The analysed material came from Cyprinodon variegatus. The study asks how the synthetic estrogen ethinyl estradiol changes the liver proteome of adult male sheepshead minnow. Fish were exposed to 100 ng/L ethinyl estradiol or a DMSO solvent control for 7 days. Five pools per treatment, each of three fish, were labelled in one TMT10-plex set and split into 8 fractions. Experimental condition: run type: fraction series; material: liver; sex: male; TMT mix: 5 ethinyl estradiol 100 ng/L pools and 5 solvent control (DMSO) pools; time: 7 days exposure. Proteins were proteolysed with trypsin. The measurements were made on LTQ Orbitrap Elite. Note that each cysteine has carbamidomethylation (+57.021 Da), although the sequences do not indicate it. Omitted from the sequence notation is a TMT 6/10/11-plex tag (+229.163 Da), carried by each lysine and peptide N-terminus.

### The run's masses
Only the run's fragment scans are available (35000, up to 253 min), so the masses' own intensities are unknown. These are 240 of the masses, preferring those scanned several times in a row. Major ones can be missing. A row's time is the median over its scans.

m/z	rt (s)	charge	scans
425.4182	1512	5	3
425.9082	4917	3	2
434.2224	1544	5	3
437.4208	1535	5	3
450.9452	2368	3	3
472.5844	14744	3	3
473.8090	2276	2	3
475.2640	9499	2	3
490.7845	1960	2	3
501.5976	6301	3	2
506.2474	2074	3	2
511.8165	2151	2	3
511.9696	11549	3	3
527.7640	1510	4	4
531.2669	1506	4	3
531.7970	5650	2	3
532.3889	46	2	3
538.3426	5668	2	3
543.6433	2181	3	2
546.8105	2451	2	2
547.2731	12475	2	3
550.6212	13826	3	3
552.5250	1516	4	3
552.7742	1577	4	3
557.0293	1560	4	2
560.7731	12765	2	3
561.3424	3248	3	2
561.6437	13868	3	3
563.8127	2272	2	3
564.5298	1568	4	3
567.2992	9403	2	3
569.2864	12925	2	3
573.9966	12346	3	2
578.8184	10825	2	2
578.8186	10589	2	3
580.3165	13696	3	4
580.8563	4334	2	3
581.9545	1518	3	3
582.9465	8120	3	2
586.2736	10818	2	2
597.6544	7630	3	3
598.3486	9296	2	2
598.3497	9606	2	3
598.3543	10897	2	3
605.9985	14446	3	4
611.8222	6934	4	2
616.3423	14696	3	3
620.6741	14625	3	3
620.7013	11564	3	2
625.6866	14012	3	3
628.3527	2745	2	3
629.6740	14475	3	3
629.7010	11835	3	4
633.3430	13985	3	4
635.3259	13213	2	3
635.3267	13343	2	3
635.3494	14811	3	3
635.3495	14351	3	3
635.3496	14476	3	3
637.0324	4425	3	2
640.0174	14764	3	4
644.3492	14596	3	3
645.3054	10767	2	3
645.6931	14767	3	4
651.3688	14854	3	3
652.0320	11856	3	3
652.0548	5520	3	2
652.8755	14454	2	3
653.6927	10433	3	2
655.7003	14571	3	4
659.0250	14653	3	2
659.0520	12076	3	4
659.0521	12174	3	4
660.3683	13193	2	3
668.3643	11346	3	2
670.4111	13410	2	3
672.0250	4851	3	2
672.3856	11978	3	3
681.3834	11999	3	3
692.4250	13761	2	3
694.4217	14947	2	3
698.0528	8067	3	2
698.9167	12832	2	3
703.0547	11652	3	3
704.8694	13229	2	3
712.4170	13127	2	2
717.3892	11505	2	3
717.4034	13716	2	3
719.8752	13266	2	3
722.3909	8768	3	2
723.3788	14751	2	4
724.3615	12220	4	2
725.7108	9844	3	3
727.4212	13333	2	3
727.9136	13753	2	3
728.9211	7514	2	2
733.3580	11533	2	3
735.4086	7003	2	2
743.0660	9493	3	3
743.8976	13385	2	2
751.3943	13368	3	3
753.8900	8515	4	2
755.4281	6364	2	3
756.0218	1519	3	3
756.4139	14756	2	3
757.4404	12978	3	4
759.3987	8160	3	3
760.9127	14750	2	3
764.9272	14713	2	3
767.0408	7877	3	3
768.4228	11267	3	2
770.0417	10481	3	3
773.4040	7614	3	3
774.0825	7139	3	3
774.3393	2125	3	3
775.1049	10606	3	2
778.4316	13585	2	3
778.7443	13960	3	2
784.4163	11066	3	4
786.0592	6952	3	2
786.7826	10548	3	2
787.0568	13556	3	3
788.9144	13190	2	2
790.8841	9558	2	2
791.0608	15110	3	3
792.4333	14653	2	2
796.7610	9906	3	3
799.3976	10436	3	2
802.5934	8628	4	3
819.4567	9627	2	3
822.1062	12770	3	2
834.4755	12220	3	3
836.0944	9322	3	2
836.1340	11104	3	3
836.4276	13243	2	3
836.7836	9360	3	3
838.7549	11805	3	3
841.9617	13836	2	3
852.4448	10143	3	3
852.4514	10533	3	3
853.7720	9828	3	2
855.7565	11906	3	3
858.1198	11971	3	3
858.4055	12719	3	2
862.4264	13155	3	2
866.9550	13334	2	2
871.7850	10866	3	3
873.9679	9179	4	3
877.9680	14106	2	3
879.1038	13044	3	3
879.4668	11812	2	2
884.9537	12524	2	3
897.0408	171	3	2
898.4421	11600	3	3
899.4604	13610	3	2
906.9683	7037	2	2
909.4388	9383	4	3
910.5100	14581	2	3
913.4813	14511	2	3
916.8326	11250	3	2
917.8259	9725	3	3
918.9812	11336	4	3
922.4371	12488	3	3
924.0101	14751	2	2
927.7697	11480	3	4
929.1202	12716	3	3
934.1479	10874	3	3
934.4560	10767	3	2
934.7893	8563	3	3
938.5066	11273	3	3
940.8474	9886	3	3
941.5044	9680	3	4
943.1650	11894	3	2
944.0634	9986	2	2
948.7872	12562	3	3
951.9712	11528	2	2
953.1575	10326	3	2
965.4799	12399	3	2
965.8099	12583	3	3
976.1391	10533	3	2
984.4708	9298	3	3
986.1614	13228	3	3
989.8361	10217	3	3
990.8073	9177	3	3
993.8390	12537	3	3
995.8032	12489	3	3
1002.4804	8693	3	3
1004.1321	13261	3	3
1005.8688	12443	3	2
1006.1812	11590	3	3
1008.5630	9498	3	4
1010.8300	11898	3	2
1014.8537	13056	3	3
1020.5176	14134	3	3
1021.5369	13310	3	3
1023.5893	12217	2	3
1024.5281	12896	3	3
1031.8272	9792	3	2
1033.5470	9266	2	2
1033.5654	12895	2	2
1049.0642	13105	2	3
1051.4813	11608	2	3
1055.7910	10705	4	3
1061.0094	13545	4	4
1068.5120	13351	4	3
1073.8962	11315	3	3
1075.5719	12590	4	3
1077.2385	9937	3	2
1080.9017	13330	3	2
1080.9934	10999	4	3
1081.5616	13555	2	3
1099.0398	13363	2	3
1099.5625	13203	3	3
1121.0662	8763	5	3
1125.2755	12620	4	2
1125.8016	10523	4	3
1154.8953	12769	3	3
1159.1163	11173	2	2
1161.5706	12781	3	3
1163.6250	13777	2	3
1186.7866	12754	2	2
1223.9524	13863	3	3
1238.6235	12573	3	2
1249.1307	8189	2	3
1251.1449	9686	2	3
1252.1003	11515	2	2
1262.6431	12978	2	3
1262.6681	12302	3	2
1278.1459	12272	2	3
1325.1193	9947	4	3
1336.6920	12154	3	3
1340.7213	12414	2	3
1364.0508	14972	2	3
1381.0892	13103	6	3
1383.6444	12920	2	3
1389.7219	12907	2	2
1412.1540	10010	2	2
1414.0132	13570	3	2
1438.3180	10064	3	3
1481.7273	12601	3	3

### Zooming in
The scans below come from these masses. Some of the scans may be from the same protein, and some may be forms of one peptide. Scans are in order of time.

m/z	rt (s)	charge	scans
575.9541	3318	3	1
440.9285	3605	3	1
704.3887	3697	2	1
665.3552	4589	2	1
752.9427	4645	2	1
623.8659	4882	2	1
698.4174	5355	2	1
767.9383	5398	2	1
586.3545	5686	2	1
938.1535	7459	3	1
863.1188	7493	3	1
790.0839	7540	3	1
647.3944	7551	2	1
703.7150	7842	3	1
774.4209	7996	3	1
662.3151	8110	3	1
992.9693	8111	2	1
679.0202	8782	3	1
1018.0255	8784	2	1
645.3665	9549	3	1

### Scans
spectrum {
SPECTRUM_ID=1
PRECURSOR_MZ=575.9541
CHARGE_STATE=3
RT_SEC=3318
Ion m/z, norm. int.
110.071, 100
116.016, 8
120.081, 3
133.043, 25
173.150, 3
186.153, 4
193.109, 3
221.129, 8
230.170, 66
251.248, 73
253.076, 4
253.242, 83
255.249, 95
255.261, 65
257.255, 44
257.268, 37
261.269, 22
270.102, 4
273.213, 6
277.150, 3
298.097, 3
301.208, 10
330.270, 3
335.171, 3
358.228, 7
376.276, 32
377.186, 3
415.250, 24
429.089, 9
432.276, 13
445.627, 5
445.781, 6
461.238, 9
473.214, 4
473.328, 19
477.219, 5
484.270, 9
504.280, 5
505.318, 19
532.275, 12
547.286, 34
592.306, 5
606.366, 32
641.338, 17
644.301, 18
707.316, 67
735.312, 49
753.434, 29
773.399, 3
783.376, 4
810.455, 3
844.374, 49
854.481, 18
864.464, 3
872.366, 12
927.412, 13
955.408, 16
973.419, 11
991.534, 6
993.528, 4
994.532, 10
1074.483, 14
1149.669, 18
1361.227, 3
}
Peak assignments: [(376.276, "y(1) +K"), (505.318, "y(2) +E"), (606.366, "y(3) +T"), (753.434, "y(4) +F"), (854.481, "y(5) +T"), (991.534, "y(6) +H"), (301.208, "b(1) +A"), (358.228, "b(2) +G"), (415.250, "b(3) +G"), (735.312, "b(5) +CC"), (872.366, "b(6) +H"), (973.419, "b(7) +T"), (955.408, "b(7)-H2O"), (273.213, "a(1)"), (707.316, "a(5)"), (844.374, "a(6)"), (110.071, "H immonium"), (120.081, "F immonium"), (133.043, "C(cam) immonium"), (230.170, "tag ion")]
Hits:
- AGGCCHTFTEK (prob. 99%)

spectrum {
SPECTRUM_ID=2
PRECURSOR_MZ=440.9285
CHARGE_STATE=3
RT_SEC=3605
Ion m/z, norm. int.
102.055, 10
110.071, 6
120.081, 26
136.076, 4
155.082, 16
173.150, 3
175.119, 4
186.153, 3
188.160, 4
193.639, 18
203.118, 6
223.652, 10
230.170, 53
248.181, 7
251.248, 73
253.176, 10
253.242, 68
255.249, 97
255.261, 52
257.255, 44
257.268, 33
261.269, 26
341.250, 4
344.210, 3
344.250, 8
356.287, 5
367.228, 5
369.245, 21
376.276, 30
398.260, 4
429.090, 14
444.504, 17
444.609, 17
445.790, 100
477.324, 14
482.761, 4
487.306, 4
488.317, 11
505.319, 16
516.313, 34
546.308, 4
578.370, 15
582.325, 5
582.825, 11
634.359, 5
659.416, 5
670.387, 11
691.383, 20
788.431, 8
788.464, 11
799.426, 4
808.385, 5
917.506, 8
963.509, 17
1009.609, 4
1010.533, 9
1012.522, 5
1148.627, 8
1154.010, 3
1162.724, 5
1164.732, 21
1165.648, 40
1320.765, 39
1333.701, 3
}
Peak assignments: [(376.276, "y(1) +K"), (505.319, "y(2) +E"), (634.359, "y(3) +E"), (691.383, "y(4) +G"), (788.431, "y(5) +P"), (193.639, "b(1)^2+ +R"), (344.210, "b(4)^2+ +FPG"), (487.306, "y(2)-H2O"), (516.313, "b(2)-NH3"), (670.387, "b(4)-NH3"), (799.426, "b(5)-NH3"), (1320.765, "parent"), (102.055, "E immonium"), (120.081, "F immonium"), (230.170, "tag ion")]
Hits:
- RFPGEEK (prob. 98%)

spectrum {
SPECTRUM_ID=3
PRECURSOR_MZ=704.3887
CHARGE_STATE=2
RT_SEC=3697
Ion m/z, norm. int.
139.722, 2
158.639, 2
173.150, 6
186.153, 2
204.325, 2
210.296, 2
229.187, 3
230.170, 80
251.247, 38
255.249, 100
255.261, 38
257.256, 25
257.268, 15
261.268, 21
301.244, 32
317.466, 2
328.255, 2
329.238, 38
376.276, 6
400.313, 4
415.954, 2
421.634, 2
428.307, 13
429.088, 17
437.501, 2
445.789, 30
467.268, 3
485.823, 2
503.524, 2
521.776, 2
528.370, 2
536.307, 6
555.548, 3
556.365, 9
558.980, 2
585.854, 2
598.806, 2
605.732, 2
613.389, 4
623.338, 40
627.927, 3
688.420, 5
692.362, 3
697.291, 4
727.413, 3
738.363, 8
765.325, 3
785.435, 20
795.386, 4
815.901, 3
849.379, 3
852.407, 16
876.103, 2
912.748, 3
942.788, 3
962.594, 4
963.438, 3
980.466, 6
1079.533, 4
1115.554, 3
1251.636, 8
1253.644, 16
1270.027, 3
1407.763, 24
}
Peak assignments: [(376.276, "y(1) +K"), (536.307, "y(2) +C"), (623.338, "y(3) +S"), (738.363, "y(4) +N(+0.98)"), (795.386, "y(5) +G"), (852.407, "y(6) +G"), (980.466, "y(7) +Q"), (1079.533, "y(8) +V"), (329.238, "b(1) +V"), (428.307, "b(2) +V"), (556.365, "b(3) +Q"), (613.389, "b(4) +G"), (785.435, "b(6) +GN(+0.98)"), (963.438, "y(7)-NH3"), (301.244, "a(1)"), (400.313, "a(2)"), (528.370, "a(3)"), (1407.763, "parent"), (230.170, "tag ion")]
Hits:
- VVQGGN(+0.98)SCK (prob. 99%)

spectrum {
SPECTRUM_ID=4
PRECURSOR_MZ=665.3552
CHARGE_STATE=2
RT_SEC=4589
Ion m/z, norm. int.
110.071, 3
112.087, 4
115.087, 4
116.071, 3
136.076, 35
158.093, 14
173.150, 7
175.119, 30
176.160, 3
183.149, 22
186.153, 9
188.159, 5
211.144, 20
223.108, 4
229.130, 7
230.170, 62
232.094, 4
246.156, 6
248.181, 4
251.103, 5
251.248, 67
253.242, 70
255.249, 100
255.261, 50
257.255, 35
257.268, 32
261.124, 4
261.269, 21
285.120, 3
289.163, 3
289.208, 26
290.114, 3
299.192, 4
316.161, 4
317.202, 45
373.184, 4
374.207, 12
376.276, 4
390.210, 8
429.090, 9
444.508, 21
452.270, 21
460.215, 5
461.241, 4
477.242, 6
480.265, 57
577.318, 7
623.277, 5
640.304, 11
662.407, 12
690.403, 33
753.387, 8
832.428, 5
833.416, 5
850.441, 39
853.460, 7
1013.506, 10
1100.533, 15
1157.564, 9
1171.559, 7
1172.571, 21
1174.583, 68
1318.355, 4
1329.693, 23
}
Peak assignments: [(175.119, "y(1) +R"), (246.156, "y(2) +A"), (390.210, "y(4) +GS"), (477.242, "y(5) +S"), (640.304, "y(6) +Y"), (753.387, "y(7) +I"), (850.441, "y(8) +P"), (1013.506, "y(9) +Y"), (317.202, "b(1) +S"), (480.265, "b(2) +Y"), (577.318, "b(3) +P"), (690.403, "b(4) +I"), (853.460, "b(5) +Y"), (158.093, "y(1)-NH3"), (229.130, "y(2)-NH3"), (316.161, "y(3)-NH3"), (373.184, "y(4)-NH3"), (460.215, "y(5)-NH3"), (623.277, "y(6)-NH3"), (832.428, "y(8)-H2O"), (833.416, "y(8)-NH3"), (289.208, "a(1)"), (452.270, "a(2)"), (662.407, "a(4)"), (1329.693, "parent"), (232.094, "SGS internal"), (374.207, "YPI internal"), (461.241, "PIYS internal"), (112.087, "R-NH3 immonium"), (136.076, "Y immonium"), (230.170, "tag ion")]
Hits:
- SYPIYSGSAR (prob. 99%)

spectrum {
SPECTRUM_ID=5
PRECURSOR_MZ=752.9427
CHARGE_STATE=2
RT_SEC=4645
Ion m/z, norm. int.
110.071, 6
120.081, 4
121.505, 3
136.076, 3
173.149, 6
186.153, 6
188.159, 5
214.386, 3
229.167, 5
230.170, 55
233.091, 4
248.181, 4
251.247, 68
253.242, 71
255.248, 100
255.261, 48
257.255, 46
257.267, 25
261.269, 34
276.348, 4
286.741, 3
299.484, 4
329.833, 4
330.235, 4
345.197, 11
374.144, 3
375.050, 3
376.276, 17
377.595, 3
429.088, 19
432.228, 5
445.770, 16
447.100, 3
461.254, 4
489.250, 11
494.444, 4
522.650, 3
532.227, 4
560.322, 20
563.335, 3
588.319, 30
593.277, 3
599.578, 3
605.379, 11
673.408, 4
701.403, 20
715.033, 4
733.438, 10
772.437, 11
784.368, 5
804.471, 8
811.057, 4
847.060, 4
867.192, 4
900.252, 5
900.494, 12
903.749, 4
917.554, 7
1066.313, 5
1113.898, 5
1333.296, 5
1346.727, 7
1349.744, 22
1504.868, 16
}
Peak assignments: [(376.276, "y(1) +K"), (605.379, "y(3) +TQ"), (733.438, "y(4) +Q"), (804.471, "y(5) +A"), (917.554, "y(6) +L"), (345.197, "b(1) +D"), (432.228, "b(2) +S"), (489.250, "b(3) +G"), (588.319, "b(4) +V"), (701.403, "b(5) +L"), (772.437, "b(6) +A"), (900.494, "b(7) +Q"), (461.254, "a(3)"), (560.322, "a(4)"), (673.408, "a(5)"), (1504.868, "parent"), (230.170, "tag ion")]
Hits:
- DSGVLAQTQK (prob. 99%)

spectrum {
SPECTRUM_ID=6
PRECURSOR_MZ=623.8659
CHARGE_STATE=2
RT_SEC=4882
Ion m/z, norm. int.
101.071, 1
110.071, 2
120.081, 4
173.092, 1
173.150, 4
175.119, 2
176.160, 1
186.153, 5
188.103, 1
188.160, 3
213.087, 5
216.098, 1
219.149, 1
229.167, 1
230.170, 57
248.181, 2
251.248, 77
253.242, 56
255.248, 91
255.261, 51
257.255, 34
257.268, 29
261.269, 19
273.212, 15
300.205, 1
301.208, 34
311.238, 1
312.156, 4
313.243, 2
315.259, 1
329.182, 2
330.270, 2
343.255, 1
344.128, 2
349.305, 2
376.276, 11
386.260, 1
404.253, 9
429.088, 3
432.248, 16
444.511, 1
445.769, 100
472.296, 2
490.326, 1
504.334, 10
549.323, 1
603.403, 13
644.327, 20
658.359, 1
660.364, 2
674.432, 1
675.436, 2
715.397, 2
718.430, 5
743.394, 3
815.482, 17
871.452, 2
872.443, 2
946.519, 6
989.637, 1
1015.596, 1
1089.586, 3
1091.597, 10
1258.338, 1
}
Peak assignments: [(376.276, "y(1) +K"), (504.334, "y(2) +Q"), (603.403, "y(3) +V"), (718.430, "y(4) +D"), (815.482, "y(5) +P"), (946.519, "y(6) +M"), (301.208, "b(1) +A"), (432.248, "b(2) +M"), (644.327, "b(4) +PD"), (743.394, "b(5) +V"), (871.452, "b(6) +Q"), (273.212, "a(1)"), (404.253, "a(2)"), (715.397, "a(5)"), (312.156, "PDV internal"), (344.128, "MPD internal"), (101.071, "Q immonium"), (230.170, "tag ion")]
Hits:
- AMPDVQK (prob. 99%)

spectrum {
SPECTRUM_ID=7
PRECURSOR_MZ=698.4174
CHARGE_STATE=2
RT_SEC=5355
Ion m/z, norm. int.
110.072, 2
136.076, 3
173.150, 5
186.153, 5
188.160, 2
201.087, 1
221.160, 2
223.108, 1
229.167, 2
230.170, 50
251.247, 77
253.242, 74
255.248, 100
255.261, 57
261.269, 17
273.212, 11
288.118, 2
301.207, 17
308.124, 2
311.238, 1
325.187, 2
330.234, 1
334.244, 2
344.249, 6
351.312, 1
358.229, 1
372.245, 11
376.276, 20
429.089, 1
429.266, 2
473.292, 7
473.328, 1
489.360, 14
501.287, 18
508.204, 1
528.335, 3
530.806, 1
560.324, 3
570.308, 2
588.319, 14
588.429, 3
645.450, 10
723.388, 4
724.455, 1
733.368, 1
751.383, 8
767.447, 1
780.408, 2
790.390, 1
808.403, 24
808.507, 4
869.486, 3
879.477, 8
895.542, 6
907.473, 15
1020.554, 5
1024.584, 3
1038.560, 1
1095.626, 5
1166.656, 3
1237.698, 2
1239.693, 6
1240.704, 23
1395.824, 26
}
Peak assignments: [(376.276, "y(1) +K"), (489.360, "y(2) +I"), (588.429, "y(3) +V"), (645.450, "y(4) +G"), (808.507, "y(5) +Y"), (895.542, "y(6) +S"), (1024.584, "y(7) +E"), (1095.626, "y(8) +A"), (301.207, "b(1) +A"), (372.245, "b(2) +A"), (501.287, "b(3) +E"), (588.319, "b(4) +S"), (751.383, "b(5) +Y"), (808.403, "b(6) +G"), (907.473, "b(7) +V"), (1020.554, "b(8) +I"), (570.308, "b(4)-H2O"), (733.368, "b(5)-H2O"), (790.390, "b(6)-H2O"), (273.212, "a(1)"), (344.249, "a(2)"), (473.292, "a(3)"), (560.324, "a(4)"), (723.388, "a(5)"), (780.408, "a(6)"), (879.477, "a(7)"), (1395.824, "parent"), (288.118, "AES internal"), (308.124, "SYG internal"), (136.076, "Y immonium"), (230.170, "tag ion")]
Hits:
- AAESYGVIK (prob. 99%)

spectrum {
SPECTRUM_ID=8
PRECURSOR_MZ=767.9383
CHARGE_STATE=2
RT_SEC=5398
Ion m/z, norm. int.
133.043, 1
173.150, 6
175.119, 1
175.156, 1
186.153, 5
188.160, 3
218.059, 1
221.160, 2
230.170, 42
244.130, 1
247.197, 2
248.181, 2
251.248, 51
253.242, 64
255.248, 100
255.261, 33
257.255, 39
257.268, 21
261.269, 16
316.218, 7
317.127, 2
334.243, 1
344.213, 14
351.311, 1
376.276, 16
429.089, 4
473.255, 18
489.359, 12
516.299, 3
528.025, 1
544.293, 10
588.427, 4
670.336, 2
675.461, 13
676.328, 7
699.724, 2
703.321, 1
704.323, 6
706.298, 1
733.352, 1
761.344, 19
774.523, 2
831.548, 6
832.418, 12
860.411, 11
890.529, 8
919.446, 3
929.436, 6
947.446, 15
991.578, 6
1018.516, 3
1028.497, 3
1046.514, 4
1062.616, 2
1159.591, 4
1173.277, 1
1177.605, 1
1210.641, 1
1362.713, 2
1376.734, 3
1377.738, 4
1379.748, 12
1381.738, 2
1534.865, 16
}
Peak assignments: [(376.276, "y(1) +K"), (489.359, "y(2) +L"), (588.427, "y(3) +V"), (675.461, "y(4) +S"), (774.523, "y(5) +V"), (831.548, "y(6) +G"), (991.578, "y(7) +C"), (1062.616, "y(8) +A"), (344.213, "b(1) +N"), (473.255, "b(2) +E"), (544.293, "b(3) +A"), (704.323, "b(4) +C"), (761.344, "b(5) +G"), (860.411, "b(6) +V"), (947.446, "b(7) +S"), (1046.514, "b(8) +V"), (1159.591, "b(9) +L"), (929.436, "b(7)-H2O"), (1028.497, "b(8)-H2O"), (316.218, "a(1)"), (516.299, "a(3)"), (676.328, "a(4)"), (733.352, "a(5)"), (832.418, "a(6)"), (919.446, "a(7)"), (1018.516, "a(8)"), (1534.865, "parent"), (244.130, "GVS internal"), (317.127, "CGV internal"), (133.043, "C(cam) immonium"), (230.170, "tag ion")]
Hits:
- NEACGVSVLK (prob. 99%)

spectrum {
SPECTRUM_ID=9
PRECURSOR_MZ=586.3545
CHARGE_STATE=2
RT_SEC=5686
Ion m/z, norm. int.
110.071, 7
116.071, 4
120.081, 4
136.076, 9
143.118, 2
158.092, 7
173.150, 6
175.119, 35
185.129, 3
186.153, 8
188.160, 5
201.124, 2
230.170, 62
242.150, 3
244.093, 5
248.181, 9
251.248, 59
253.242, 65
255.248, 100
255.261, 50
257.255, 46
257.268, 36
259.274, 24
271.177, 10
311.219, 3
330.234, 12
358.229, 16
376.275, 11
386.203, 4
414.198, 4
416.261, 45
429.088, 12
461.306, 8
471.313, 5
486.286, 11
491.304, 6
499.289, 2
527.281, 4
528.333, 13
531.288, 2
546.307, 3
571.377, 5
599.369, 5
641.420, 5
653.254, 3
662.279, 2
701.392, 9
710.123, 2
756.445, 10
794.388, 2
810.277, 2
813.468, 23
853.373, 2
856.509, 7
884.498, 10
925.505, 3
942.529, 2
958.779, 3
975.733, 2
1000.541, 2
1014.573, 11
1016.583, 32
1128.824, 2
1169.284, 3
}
Peak assignments: [(175.119, "y(1) +R"), (416.261, "y(4) +GAI"), (531.288, "y(5) +D"), (701.392, "y(7) +GL"), (358.229, "b(1) +Q"), (471.313, "b(2) +L"), (528.333, "b(3) +G"), (641.420, "b(4) +L"), (756.445, "b(5) +D"), (813.468, "b(6) +G"), (884.498, "b(7) +A"), (158.092, "y(1)-NH3"), (271.177, "y(2)-NH3"), (330.234, "a(1)"), (856.509, "a(7)"), (242.150, "GAI internal"), (244.093, "DGA internal"), (230.170, "tag ion")]
Hits:
- QLGLDGAIR (prob. 98%)

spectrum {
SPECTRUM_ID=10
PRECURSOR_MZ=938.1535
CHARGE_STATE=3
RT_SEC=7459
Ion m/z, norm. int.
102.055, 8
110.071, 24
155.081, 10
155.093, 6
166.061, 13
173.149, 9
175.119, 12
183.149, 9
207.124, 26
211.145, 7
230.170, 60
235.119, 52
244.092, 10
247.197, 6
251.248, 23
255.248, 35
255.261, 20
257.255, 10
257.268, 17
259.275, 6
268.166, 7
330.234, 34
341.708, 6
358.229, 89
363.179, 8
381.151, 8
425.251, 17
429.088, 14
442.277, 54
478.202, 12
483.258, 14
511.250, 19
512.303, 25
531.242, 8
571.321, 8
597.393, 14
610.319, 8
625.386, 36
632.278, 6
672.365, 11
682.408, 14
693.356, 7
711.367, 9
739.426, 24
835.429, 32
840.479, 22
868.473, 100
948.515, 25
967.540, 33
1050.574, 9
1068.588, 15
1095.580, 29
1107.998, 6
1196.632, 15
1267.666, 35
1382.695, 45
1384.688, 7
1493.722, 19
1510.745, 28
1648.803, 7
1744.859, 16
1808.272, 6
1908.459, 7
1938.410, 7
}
Peak assignments: [(175.119, "y(1) +R"), (442.277, "y(4) +PLG"), (571.321, "y(5) +E"), (672.365, "y(6) +T"), (835.429, "y(7) +Y"), (948.515, "y(8) +L"), (1095.580, "y(9) +F"), (1196.632, "y(10) +T"), (1267.666, "y(11) +A"), (1382.695, "y(12) +D"), (1510.745, "y(13) +Q"), (1744.859, "y(15) +PH"), (358.229, "b(1) +Q"), (512.303, "b(3) +PG"), (625.386, "b(4) +I"), (682.408, "b(5) +G"), (739.426, "b(6) +G"), (868.473, "b(7) +E"), (967.540, "b(8) +V"), (1068.588, "b(9) +T"), (425.251, "y(4)-NH3"), (1493.722, "y(13)-NH3"), (1050.574, "b(9)-H2O"), (330.234, "a(1)"), (597.393, "a(4)"), (840.479, "a(7)"), (155.081, "PG internal"), (183.149, "PL-CO internal"), (207.124, "PH-CO internal"), (211.145, "PL internal"), (235.119, "PH internal"), (244.092, "QD internal"), (268.166, "PGI internal"), (363.179, "PHQ internal"), (381.151, "HQD internal"), (478.202, "PHQD internal"), (511.250, "PGIGGE internal"), (102.055, "E immonium"), (110.071, "H immonium"), (230.170, "tag ion")]
Hits:
- QPGIGGEVTPHQDATFLYTEPLGR (prob. 99%)

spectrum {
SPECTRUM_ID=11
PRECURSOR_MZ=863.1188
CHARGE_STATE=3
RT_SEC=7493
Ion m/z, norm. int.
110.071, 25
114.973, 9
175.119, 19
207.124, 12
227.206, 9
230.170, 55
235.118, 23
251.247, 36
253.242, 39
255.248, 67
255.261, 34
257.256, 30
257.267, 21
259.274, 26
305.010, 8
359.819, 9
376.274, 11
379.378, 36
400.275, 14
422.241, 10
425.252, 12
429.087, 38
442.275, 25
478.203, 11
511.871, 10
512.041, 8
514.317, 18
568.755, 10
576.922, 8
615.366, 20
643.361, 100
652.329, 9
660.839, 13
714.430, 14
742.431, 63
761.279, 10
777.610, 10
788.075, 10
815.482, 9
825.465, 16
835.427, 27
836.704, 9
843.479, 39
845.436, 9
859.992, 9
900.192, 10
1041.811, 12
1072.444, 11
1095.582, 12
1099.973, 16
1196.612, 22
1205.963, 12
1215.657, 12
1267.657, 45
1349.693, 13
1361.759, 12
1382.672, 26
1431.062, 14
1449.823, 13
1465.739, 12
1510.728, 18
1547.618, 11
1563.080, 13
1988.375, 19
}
Compared with scan 10, this peptide measures about 225.10 Da lighter. The peaks in common include scan 10's y(1), y(4), y(7), y(9), y(10), y(11), y(12) and y(13). Moved by the same mass: that scan's b(4) to 400.275 (b(2) here), b(6) to 514.317 (b(4) here), b(7) to 643.361 (b(5) here), b(8) to 742.431 (b(6) here), b(9) to 843.479 (b(7) here).
Peak assignments: [(175.119, "y(1) +R"), (442.275, "y(4) +PLG"), (835.427, "y(7) +YTE"), (1095.582, "y(9) +FL"), (1196.612, "y(10) +T"), (1267.657, "y(11) +A"), (1382.672, "y(12) +D"), (1510.728, "y(13) +Q"), (400.275, "b(2) +GI"), (514.317, "b(4) +GG"), (643.361, "b(5) +E"), (742.431, "b(6) +V"), (843.479, "b(7) +T"), (660.839, "b(11)^2+"), (425.252, "y(4)-NH3"), (825.465, "b(7)-H2O"), (652.329, "b(11)-NH3^2+"), (615.366, "a(5)"), (714.430, "a(6)"), (815.482, "a(7)"), (478.203, "PHQD internal"), (110.071, "H immonium"), (230.170, "tag ion")]
Hits:
- GIGGEVTPHQDATFLYTEPLGR (prob. 99%)

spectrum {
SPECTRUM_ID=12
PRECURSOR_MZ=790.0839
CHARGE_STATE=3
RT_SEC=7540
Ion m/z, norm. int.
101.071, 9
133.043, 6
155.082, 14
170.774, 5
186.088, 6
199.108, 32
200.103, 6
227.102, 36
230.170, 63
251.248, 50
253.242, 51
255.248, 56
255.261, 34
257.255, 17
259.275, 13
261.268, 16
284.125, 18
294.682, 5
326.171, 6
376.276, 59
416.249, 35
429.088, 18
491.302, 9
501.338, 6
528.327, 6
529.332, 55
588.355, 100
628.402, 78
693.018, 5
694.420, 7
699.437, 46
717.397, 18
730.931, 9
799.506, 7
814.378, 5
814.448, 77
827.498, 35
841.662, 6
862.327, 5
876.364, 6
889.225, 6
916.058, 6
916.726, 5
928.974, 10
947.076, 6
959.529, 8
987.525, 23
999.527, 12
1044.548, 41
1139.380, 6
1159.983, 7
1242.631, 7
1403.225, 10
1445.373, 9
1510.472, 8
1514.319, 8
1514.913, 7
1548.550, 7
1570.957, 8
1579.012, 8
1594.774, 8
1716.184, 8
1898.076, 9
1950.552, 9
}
Peak assignments: [(376.276, "y(1) +K"), (491.302, "y(2) +D"), (588.355, "y(3) +P"), (294.682, "y(3)^2+"), (717.397, "y(4) +E"), (814.448, "y(5) +P"), (999.527, "y(7) +GQ"), (416.249, "b(1) +W"), (529.332, "b(2) +I"), (628.402, "b(3) +V"), (699.437, "b(4) +A"), (827.498, "b(5) +Q"), (987.525, "b(6) +C"), (1044.548, "b(7) +G"), (501.338, "a(2)"), (799.506, "a(5)"), (959.529, "a(6)"), (155.082, "GP internal"), (186.088, "GQ internal"), (199.108, "PE-CO internal"), (200.103, "AQ internal"), (227.102, "PE internal"), (284.125, "GPE internal"), (326.171, "PEV internal"), (101.071, "Q immonium"), (133.043, "C(cam) immonium"), (230.170, "tag ion")]
Hits:
- WIVAQCGPEVGQPEPDK (prob. 99%)

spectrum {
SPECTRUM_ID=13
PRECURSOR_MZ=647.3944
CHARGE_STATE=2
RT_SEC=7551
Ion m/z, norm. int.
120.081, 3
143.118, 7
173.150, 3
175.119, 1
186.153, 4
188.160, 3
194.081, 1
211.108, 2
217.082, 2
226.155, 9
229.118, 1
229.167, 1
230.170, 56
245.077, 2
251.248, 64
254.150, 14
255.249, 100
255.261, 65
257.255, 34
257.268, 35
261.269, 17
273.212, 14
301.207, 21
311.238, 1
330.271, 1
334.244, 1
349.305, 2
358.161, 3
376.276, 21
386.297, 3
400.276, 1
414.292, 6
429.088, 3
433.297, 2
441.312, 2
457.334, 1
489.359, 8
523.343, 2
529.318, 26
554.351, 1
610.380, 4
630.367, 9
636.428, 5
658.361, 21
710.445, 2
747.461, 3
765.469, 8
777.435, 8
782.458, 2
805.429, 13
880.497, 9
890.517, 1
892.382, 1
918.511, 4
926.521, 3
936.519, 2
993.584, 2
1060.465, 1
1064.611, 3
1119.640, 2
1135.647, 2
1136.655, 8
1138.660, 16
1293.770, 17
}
Peak assignments: [(376.276, "y(1) +K"), (489.359, "y(2) +L"), (636.428, "y(3) +F"), (765.469, "y(4) +E"), (880.497, "y(5) +D"), (993.584, "y(6) +I"), (301.207, "b(1) +A"), (414.292, "b(2) +I"), (529.318, "b(3) +D"), (658.361, "b(4) +E"), (805.429, "b(5) +F"), (918.511, "b(6) +L"), (747.461, "y(4)-H2O"), (273.212, "a(1)"), (386.297, "a(2)"), (630.367, "a(4)"), (777.435, "a(5)"), (890.517, "a(6)"), (358.161, "IDE internal"), (120.081, "F immonium"), (230.170, "tag ion")]
Hits:
- AIDEFLK (prob. 95%)

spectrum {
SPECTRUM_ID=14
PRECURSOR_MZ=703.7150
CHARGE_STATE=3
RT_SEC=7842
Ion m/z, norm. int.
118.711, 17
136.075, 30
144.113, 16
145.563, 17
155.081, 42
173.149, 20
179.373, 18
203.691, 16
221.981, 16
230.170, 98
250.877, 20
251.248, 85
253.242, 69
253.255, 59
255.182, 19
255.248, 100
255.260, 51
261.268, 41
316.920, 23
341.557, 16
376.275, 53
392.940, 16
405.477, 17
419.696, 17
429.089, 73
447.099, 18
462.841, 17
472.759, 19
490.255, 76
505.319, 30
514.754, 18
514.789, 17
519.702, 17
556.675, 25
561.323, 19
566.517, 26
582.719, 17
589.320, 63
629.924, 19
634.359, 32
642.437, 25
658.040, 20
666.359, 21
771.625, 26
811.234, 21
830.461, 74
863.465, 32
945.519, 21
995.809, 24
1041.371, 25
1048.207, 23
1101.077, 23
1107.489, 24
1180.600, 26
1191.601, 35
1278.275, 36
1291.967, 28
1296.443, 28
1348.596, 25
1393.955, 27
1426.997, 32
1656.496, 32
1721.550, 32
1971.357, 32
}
Peak assignments: [(376.275, "y(1) +K"), (505.319, "y(2) +E"), (634.359, "y(3) +E"), (863.465, "y(5) +TQ"), (1180.600, "y(8) +PGY"), (490.255, "b(2) +ME"), (589.320, "b(3) +V"), (830.461, "b(5) +LQ"), (561.323, "a(3)"), (136.075, "Y immonium"), (230.170, "tag ion")]
Hits:
- MEVLQVPGYTQEEK (prob. 99%)

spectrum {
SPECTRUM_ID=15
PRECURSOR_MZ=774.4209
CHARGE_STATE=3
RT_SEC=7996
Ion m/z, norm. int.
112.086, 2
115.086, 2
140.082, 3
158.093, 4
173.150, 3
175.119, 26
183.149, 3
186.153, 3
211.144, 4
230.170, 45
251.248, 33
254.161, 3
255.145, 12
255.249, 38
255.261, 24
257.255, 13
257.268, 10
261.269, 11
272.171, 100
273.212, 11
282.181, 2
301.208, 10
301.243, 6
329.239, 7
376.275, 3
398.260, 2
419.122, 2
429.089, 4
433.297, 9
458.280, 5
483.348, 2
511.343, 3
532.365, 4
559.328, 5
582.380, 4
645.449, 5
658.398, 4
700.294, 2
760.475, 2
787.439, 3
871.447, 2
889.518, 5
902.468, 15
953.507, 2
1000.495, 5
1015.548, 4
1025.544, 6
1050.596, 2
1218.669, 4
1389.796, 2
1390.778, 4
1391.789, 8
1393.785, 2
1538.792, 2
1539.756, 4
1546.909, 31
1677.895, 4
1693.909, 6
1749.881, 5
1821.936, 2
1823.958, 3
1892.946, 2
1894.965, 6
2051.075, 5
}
Peak assignments: [(175.119, "y(1) +R"), (272.171, "y(2) +P"), (953.507, "y(8)"), (301.208, "b(1) +A"), (398.260, "b(2) +P"), (511.343, "b(3) +L"), (582.380, "b(4) +A"), (871.447, "b(6) +CE"), (1000.495, "b(7) +E"), (1693.909, "b(13)"), (1025.544, "b(16)^2+ +QLD"), (158.093, "y(1)-NH3"), (254.161, "y(2)-H2O"), (255.145, "y(2)-NH3"), (273.212, "a(1)"), (483.348, "a(3)"), (282.181, "PLA internal"), (419.122, "CEE internal"), (700.294, "PLACEE internal"), (112.086, "R-NH3 immonium"), (230.170, "tag ion")]
Hits:
- APLACEELVRPLDQLDPR (prob. 99%)

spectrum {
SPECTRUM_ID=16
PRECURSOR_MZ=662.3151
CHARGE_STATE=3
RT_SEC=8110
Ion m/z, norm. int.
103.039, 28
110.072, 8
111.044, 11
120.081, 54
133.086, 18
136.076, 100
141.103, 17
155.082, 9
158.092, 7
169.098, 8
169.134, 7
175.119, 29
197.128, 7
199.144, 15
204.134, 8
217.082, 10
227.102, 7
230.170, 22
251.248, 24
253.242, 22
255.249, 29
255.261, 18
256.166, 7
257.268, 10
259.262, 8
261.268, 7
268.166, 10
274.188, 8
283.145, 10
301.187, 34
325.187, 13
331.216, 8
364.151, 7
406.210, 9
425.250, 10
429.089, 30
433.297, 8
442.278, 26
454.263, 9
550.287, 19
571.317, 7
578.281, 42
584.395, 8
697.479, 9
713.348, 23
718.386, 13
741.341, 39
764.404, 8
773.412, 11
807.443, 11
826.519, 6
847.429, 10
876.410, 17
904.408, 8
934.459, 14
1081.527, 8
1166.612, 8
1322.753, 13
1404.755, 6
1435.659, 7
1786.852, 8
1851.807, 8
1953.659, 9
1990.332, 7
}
Peak assignments: [(175.119, "y(1) +R"), (442.278, "y(4) +PVA"), (571.317, "y(5) +E"), (718.386, "y(6) +F"), (847.429, "y(7) +E"), (934.459, "y(8) +S"), (1081.527, "y(9) +F"), (331.216, "b(1) +T"), (578.281, "b(3) +SC"), (741.341, "b(4) +Y"), (904.408, "b(5) +Y"), (158.092, "y(1)-NH3"), (425.250, "y(4)-NH3"), (550.287, "a(3)"), (713.348, "a(4)"), (876.410, "a(5)"), (268.166, "PVA internal"), (364.151, "FSE internal"), (120.081, "F immonium"), (136.076, "Y immonium"), (230.170, "tag ion")]
Hits:
- TSCYYFSEFEPVAR (prob. 99%)

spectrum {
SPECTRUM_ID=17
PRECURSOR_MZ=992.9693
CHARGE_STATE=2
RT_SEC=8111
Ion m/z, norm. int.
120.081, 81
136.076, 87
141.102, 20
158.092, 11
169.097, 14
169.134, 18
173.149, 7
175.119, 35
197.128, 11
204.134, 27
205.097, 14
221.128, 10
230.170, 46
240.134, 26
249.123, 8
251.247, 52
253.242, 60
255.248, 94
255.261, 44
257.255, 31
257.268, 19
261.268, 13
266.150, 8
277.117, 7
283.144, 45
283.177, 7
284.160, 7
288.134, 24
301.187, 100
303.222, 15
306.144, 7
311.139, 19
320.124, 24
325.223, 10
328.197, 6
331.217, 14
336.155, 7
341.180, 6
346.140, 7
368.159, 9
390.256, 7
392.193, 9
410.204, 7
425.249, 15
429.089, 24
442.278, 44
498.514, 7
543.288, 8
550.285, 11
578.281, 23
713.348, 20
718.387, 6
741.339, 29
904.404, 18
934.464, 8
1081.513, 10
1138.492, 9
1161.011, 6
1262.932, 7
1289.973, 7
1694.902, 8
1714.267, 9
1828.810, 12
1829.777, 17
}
The same neutral mass as scan 16, at another charge and at about the same time. The peaks in common include that scan's b(3), b(4), b(5), y(1), y(4), y(6), y(8) and y(9).
Peak assignments: [(175.119, "y(1) +R"), (442.278, "y(4) +PVA"), (718.387, "y(6) +FE"), (934.464, "y(8) +SE"), (1081.513, "y(9) +F"), (331.217, "b(1) +T"), (578.281, "b(3) +SC"), (741.339, "b(4) +Y"), (904.404, "b(5) +Y"), (1138.492, "b(7) +FS"), (158.092, "y(1)-NH3"), (328.197, "y(3)-NH3"), (425.249, "y(4)-NH3"), (303.222, "a(1)"), (390.256, "a(2)"), (550.285, "a(3)"), (713.348, "a(4)"), (120.081, "F immonium"), (136.076, "Y immonium"), (230.170, "tag ion")]
Hits:
- TSCYYFSEFEPVAR (prob. 99%)

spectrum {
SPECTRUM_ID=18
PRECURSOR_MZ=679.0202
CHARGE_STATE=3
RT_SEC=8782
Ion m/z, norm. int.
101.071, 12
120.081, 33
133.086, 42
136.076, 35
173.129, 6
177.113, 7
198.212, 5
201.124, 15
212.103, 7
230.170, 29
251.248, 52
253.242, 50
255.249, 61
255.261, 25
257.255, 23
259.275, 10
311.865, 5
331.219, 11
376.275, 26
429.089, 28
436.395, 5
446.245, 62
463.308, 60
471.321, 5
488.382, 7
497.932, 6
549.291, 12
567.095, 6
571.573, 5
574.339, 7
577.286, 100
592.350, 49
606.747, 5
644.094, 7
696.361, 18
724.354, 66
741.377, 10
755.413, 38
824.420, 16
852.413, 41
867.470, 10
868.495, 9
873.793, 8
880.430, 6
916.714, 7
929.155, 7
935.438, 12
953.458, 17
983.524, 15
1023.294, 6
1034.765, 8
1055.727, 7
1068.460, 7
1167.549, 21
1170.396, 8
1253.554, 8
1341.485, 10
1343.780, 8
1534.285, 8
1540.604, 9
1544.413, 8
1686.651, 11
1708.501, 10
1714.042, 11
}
Peak assignments: [(376.275, "y(1) +K"), (463.308, "y(2) +S"), (592.350, "y(3) +E"), (755.413, "y(4) +Y"), (868.495, "y(5) +L"), (983.524, "y(6) +D"), (331.219, "b(1) +T"), (446.245, "b(2) +D"), (577.286, "b(3) +M"), (724.354, "b(4) +F"), (852.413, "b(5) +Q"), (953.458, "b(6) +T"), (1167.549, "b(8) +VD"), (574.339, "y(3)-H2O"), (549.291, "a(3)"), (696.361, "a(4)"), (824.420, "a(5)"), (173.129, "TV-CO internal"), (201.124, "TV internal"), (101.071, "Q immonium"), (120.081, "F immonium"), (136.076, "Y immonium"), (230.170, "tag ion")]
Hits:
- TDMFQTVDLYESK (prob. 99%)

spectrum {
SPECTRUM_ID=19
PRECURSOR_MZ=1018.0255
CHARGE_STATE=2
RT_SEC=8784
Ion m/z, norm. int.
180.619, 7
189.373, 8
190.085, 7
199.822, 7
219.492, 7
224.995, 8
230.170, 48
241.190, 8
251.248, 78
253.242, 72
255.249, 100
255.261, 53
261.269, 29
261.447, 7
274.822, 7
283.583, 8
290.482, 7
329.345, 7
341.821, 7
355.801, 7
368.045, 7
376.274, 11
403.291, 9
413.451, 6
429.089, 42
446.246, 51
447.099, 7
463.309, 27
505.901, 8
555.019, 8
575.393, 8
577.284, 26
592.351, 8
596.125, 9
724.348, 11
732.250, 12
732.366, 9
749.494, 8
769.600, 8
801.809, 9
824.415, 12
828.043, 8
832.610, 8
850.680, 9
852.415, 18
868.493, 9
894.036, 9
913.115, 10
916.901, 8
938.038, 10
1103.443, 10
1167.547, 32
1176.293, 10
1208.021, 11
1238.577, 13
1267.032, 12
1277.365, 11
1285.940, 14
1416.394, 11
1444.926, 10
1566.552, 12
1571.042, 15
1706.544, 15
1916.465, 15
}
Same neutral mass as scan 18, at another charge and at about the same time. Shared peaks include that scan's b(3), b(4), b(5), b(8), y(1), y(2), y(3) and y(5).
Peak assignments: [(376.274, "y(1) +K"), (463.309, "y(2) +S"), (592.351, "y(3) +E"), (868.493, "y(5) +LY"), (446.246, "b(2) +TD"), (577.284, "b(3) +M"), (724.348, "b(4) +F"), (852.415, "b(5) +Q"), (1167.547, "b(8) +TVD"), (824.415, "a(5)"), (230.170, "tag ion")]
Hits:
- TDMFQTVDLYESK (prob. 99%)

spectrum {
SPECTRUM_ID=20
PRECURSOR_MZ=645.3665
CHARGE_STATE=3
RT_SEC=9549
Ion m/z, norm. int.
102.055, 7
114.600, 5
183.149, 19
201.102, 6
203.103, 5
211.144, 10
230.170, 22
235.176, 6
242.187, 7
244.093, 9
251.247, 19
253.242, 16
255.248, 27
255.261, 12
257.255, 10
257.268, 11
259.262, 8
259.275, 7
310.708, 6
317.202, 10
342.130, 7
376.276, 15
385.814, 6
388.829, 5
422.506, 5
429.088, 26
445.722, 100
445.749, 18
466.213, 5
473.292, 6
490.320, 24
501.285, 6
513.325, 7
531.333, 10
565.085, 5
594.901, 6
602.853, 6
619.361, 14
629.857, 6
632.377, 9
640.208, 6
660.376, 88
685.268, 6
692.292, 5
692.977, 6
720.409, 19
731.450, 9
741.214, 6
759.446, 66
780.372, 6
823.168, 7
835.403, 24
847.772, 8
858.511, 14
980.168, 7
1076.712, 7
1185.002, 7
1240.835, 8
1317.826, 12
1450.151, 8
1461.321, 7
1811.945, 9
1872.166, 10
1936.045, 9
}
Peak assignments: [(376.276, "y(1) +K"), (490.320, "y(2) +N"), (619.361, "y(3) +E"), (720.409, "y(4) +T"), (317.202, "b(1) +S"), (531.333, "b(3) +LT"), (660.376, "b(4) +E"), (759.446, "b(5) +V"), (858.511, "b(6) +V"), (473.292, "y(2)-NH3"), (513.325, "b(3)-H2O"), (632.377, "a(4)"), (731.450, "a(5)"), (102.055, "E immonium"), (230.170, "tag ion")]
Hits:
- SLTEVVNELTENK (prob. 99%)

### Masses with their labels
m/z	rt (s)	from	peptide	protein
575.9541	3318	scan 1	AGGCCHTFTEK	All-trans-retinol 13,14-reductase (A0A3Q2CY84)
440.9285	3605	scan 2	RFPGEEK	All-trans-retinol 13,14-reductase (A0A3Q2CY84)
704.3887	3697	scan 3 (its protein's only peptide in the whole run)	VVQGGN(+0.98)SCK	Ig-like domain-containing protein (A0A3Q2DJD5) (rests on one peptide)
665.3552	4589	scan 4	SYPIYSGSAR	All-trans-retinol 13,14-reductase (A0A3Q2CY84)
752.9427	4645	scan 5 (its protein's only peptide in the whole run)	DSGVLAQTQK	CTAGE family member 5, ER export factor (A0A3Q2DNC1) (rests on one peptide)
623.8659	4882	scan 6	AMPDVQK	All-trans-retinol 13,14-reductase (A0A3Q2CY84)
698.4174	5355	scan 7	AAESYGVIK	Transgelin (A0A3Q2DJT9)
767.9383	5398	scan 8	NEACGVSVLK	All-trans-retinol 13,14-reductase (A0A3Q2CY84)
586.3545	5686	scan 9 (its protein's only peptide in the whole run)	QLGLDGAIR	Lysosomal dipeptide transporter MFSD1 (A0A3Q2C7K6) (rests on one peptide)
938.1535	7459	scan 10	QPGIGGEVTPHQDATFLYTEPLGR	Phytanoyl-CoA dioxygenase domain-containing protein 1 (A0A3Q2FXS6)
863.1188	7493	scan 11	GIGGEVTPHQDATFLYTEPLGR	Phytanoyl-CoA dioxygenase domain-containing protein 1 (A0A3Q2FXS6)
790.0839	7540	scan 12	WIVAQCGPEVGQPEPDK	Transgelin (A0A3Q2DJT9)
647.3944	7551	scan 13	AIDEFLK	All-trans-retinol 13,14-reductase (A0A3Q2CY84)
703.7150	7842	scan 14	MEVLQVPGYTQEEK	LONP2
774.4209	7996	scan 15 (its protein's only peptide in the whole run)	APLACEELVRPLDQLDPR	Uncharacterized protein (A0A3Q2EF52) (rests on one peptide)
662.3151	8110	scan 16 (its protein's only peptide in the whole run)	TSCYYFSEFEPVAR	CD209 antigen-like protein C (A0A3Q2DIJ8) (rests on one peptide)
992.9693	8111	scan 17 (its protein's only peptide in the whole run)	TSCYYFSEFEPVAR	CD209 antigen-like protein C (A0A3Q2DIJ8) (rests on one peptide)
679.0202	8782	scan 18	TDMFQTVDLYESK	Transgelin (A0A3Q2DJT9)
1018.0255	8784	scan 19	TDMFQTVDLYESK	Transgelin (A0A3Q2DJT9)
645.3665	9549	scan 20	SLTEVVNELTENK	All-trans-retinol 13,14-reductase (A0A3Q2CY84)

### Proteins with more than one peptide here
- Scans 1, 2, 4, 6, 8, 13 and 20: 7 peptides of All-trans-retinol 13,14-reductase (A0A3Q2CY84). These scans cover residues 99-109, 163-172, 180-193, 238-250, 326-335 and 367-373 of its 611 residues.
- Scans 7, 12, 18 and 19: 3 peptides of Transgelin (A0A3Q2DJT9). These scans cover residues 33-49 and 98-119 of its 201 residues.
- Scans 10 and 11: 2 peptides of Phytanoyl-CoA dioxygenase domain-containing protein 1 (A0A3Q2FXS6). These scans cover residues 164-187 of its 310 residues.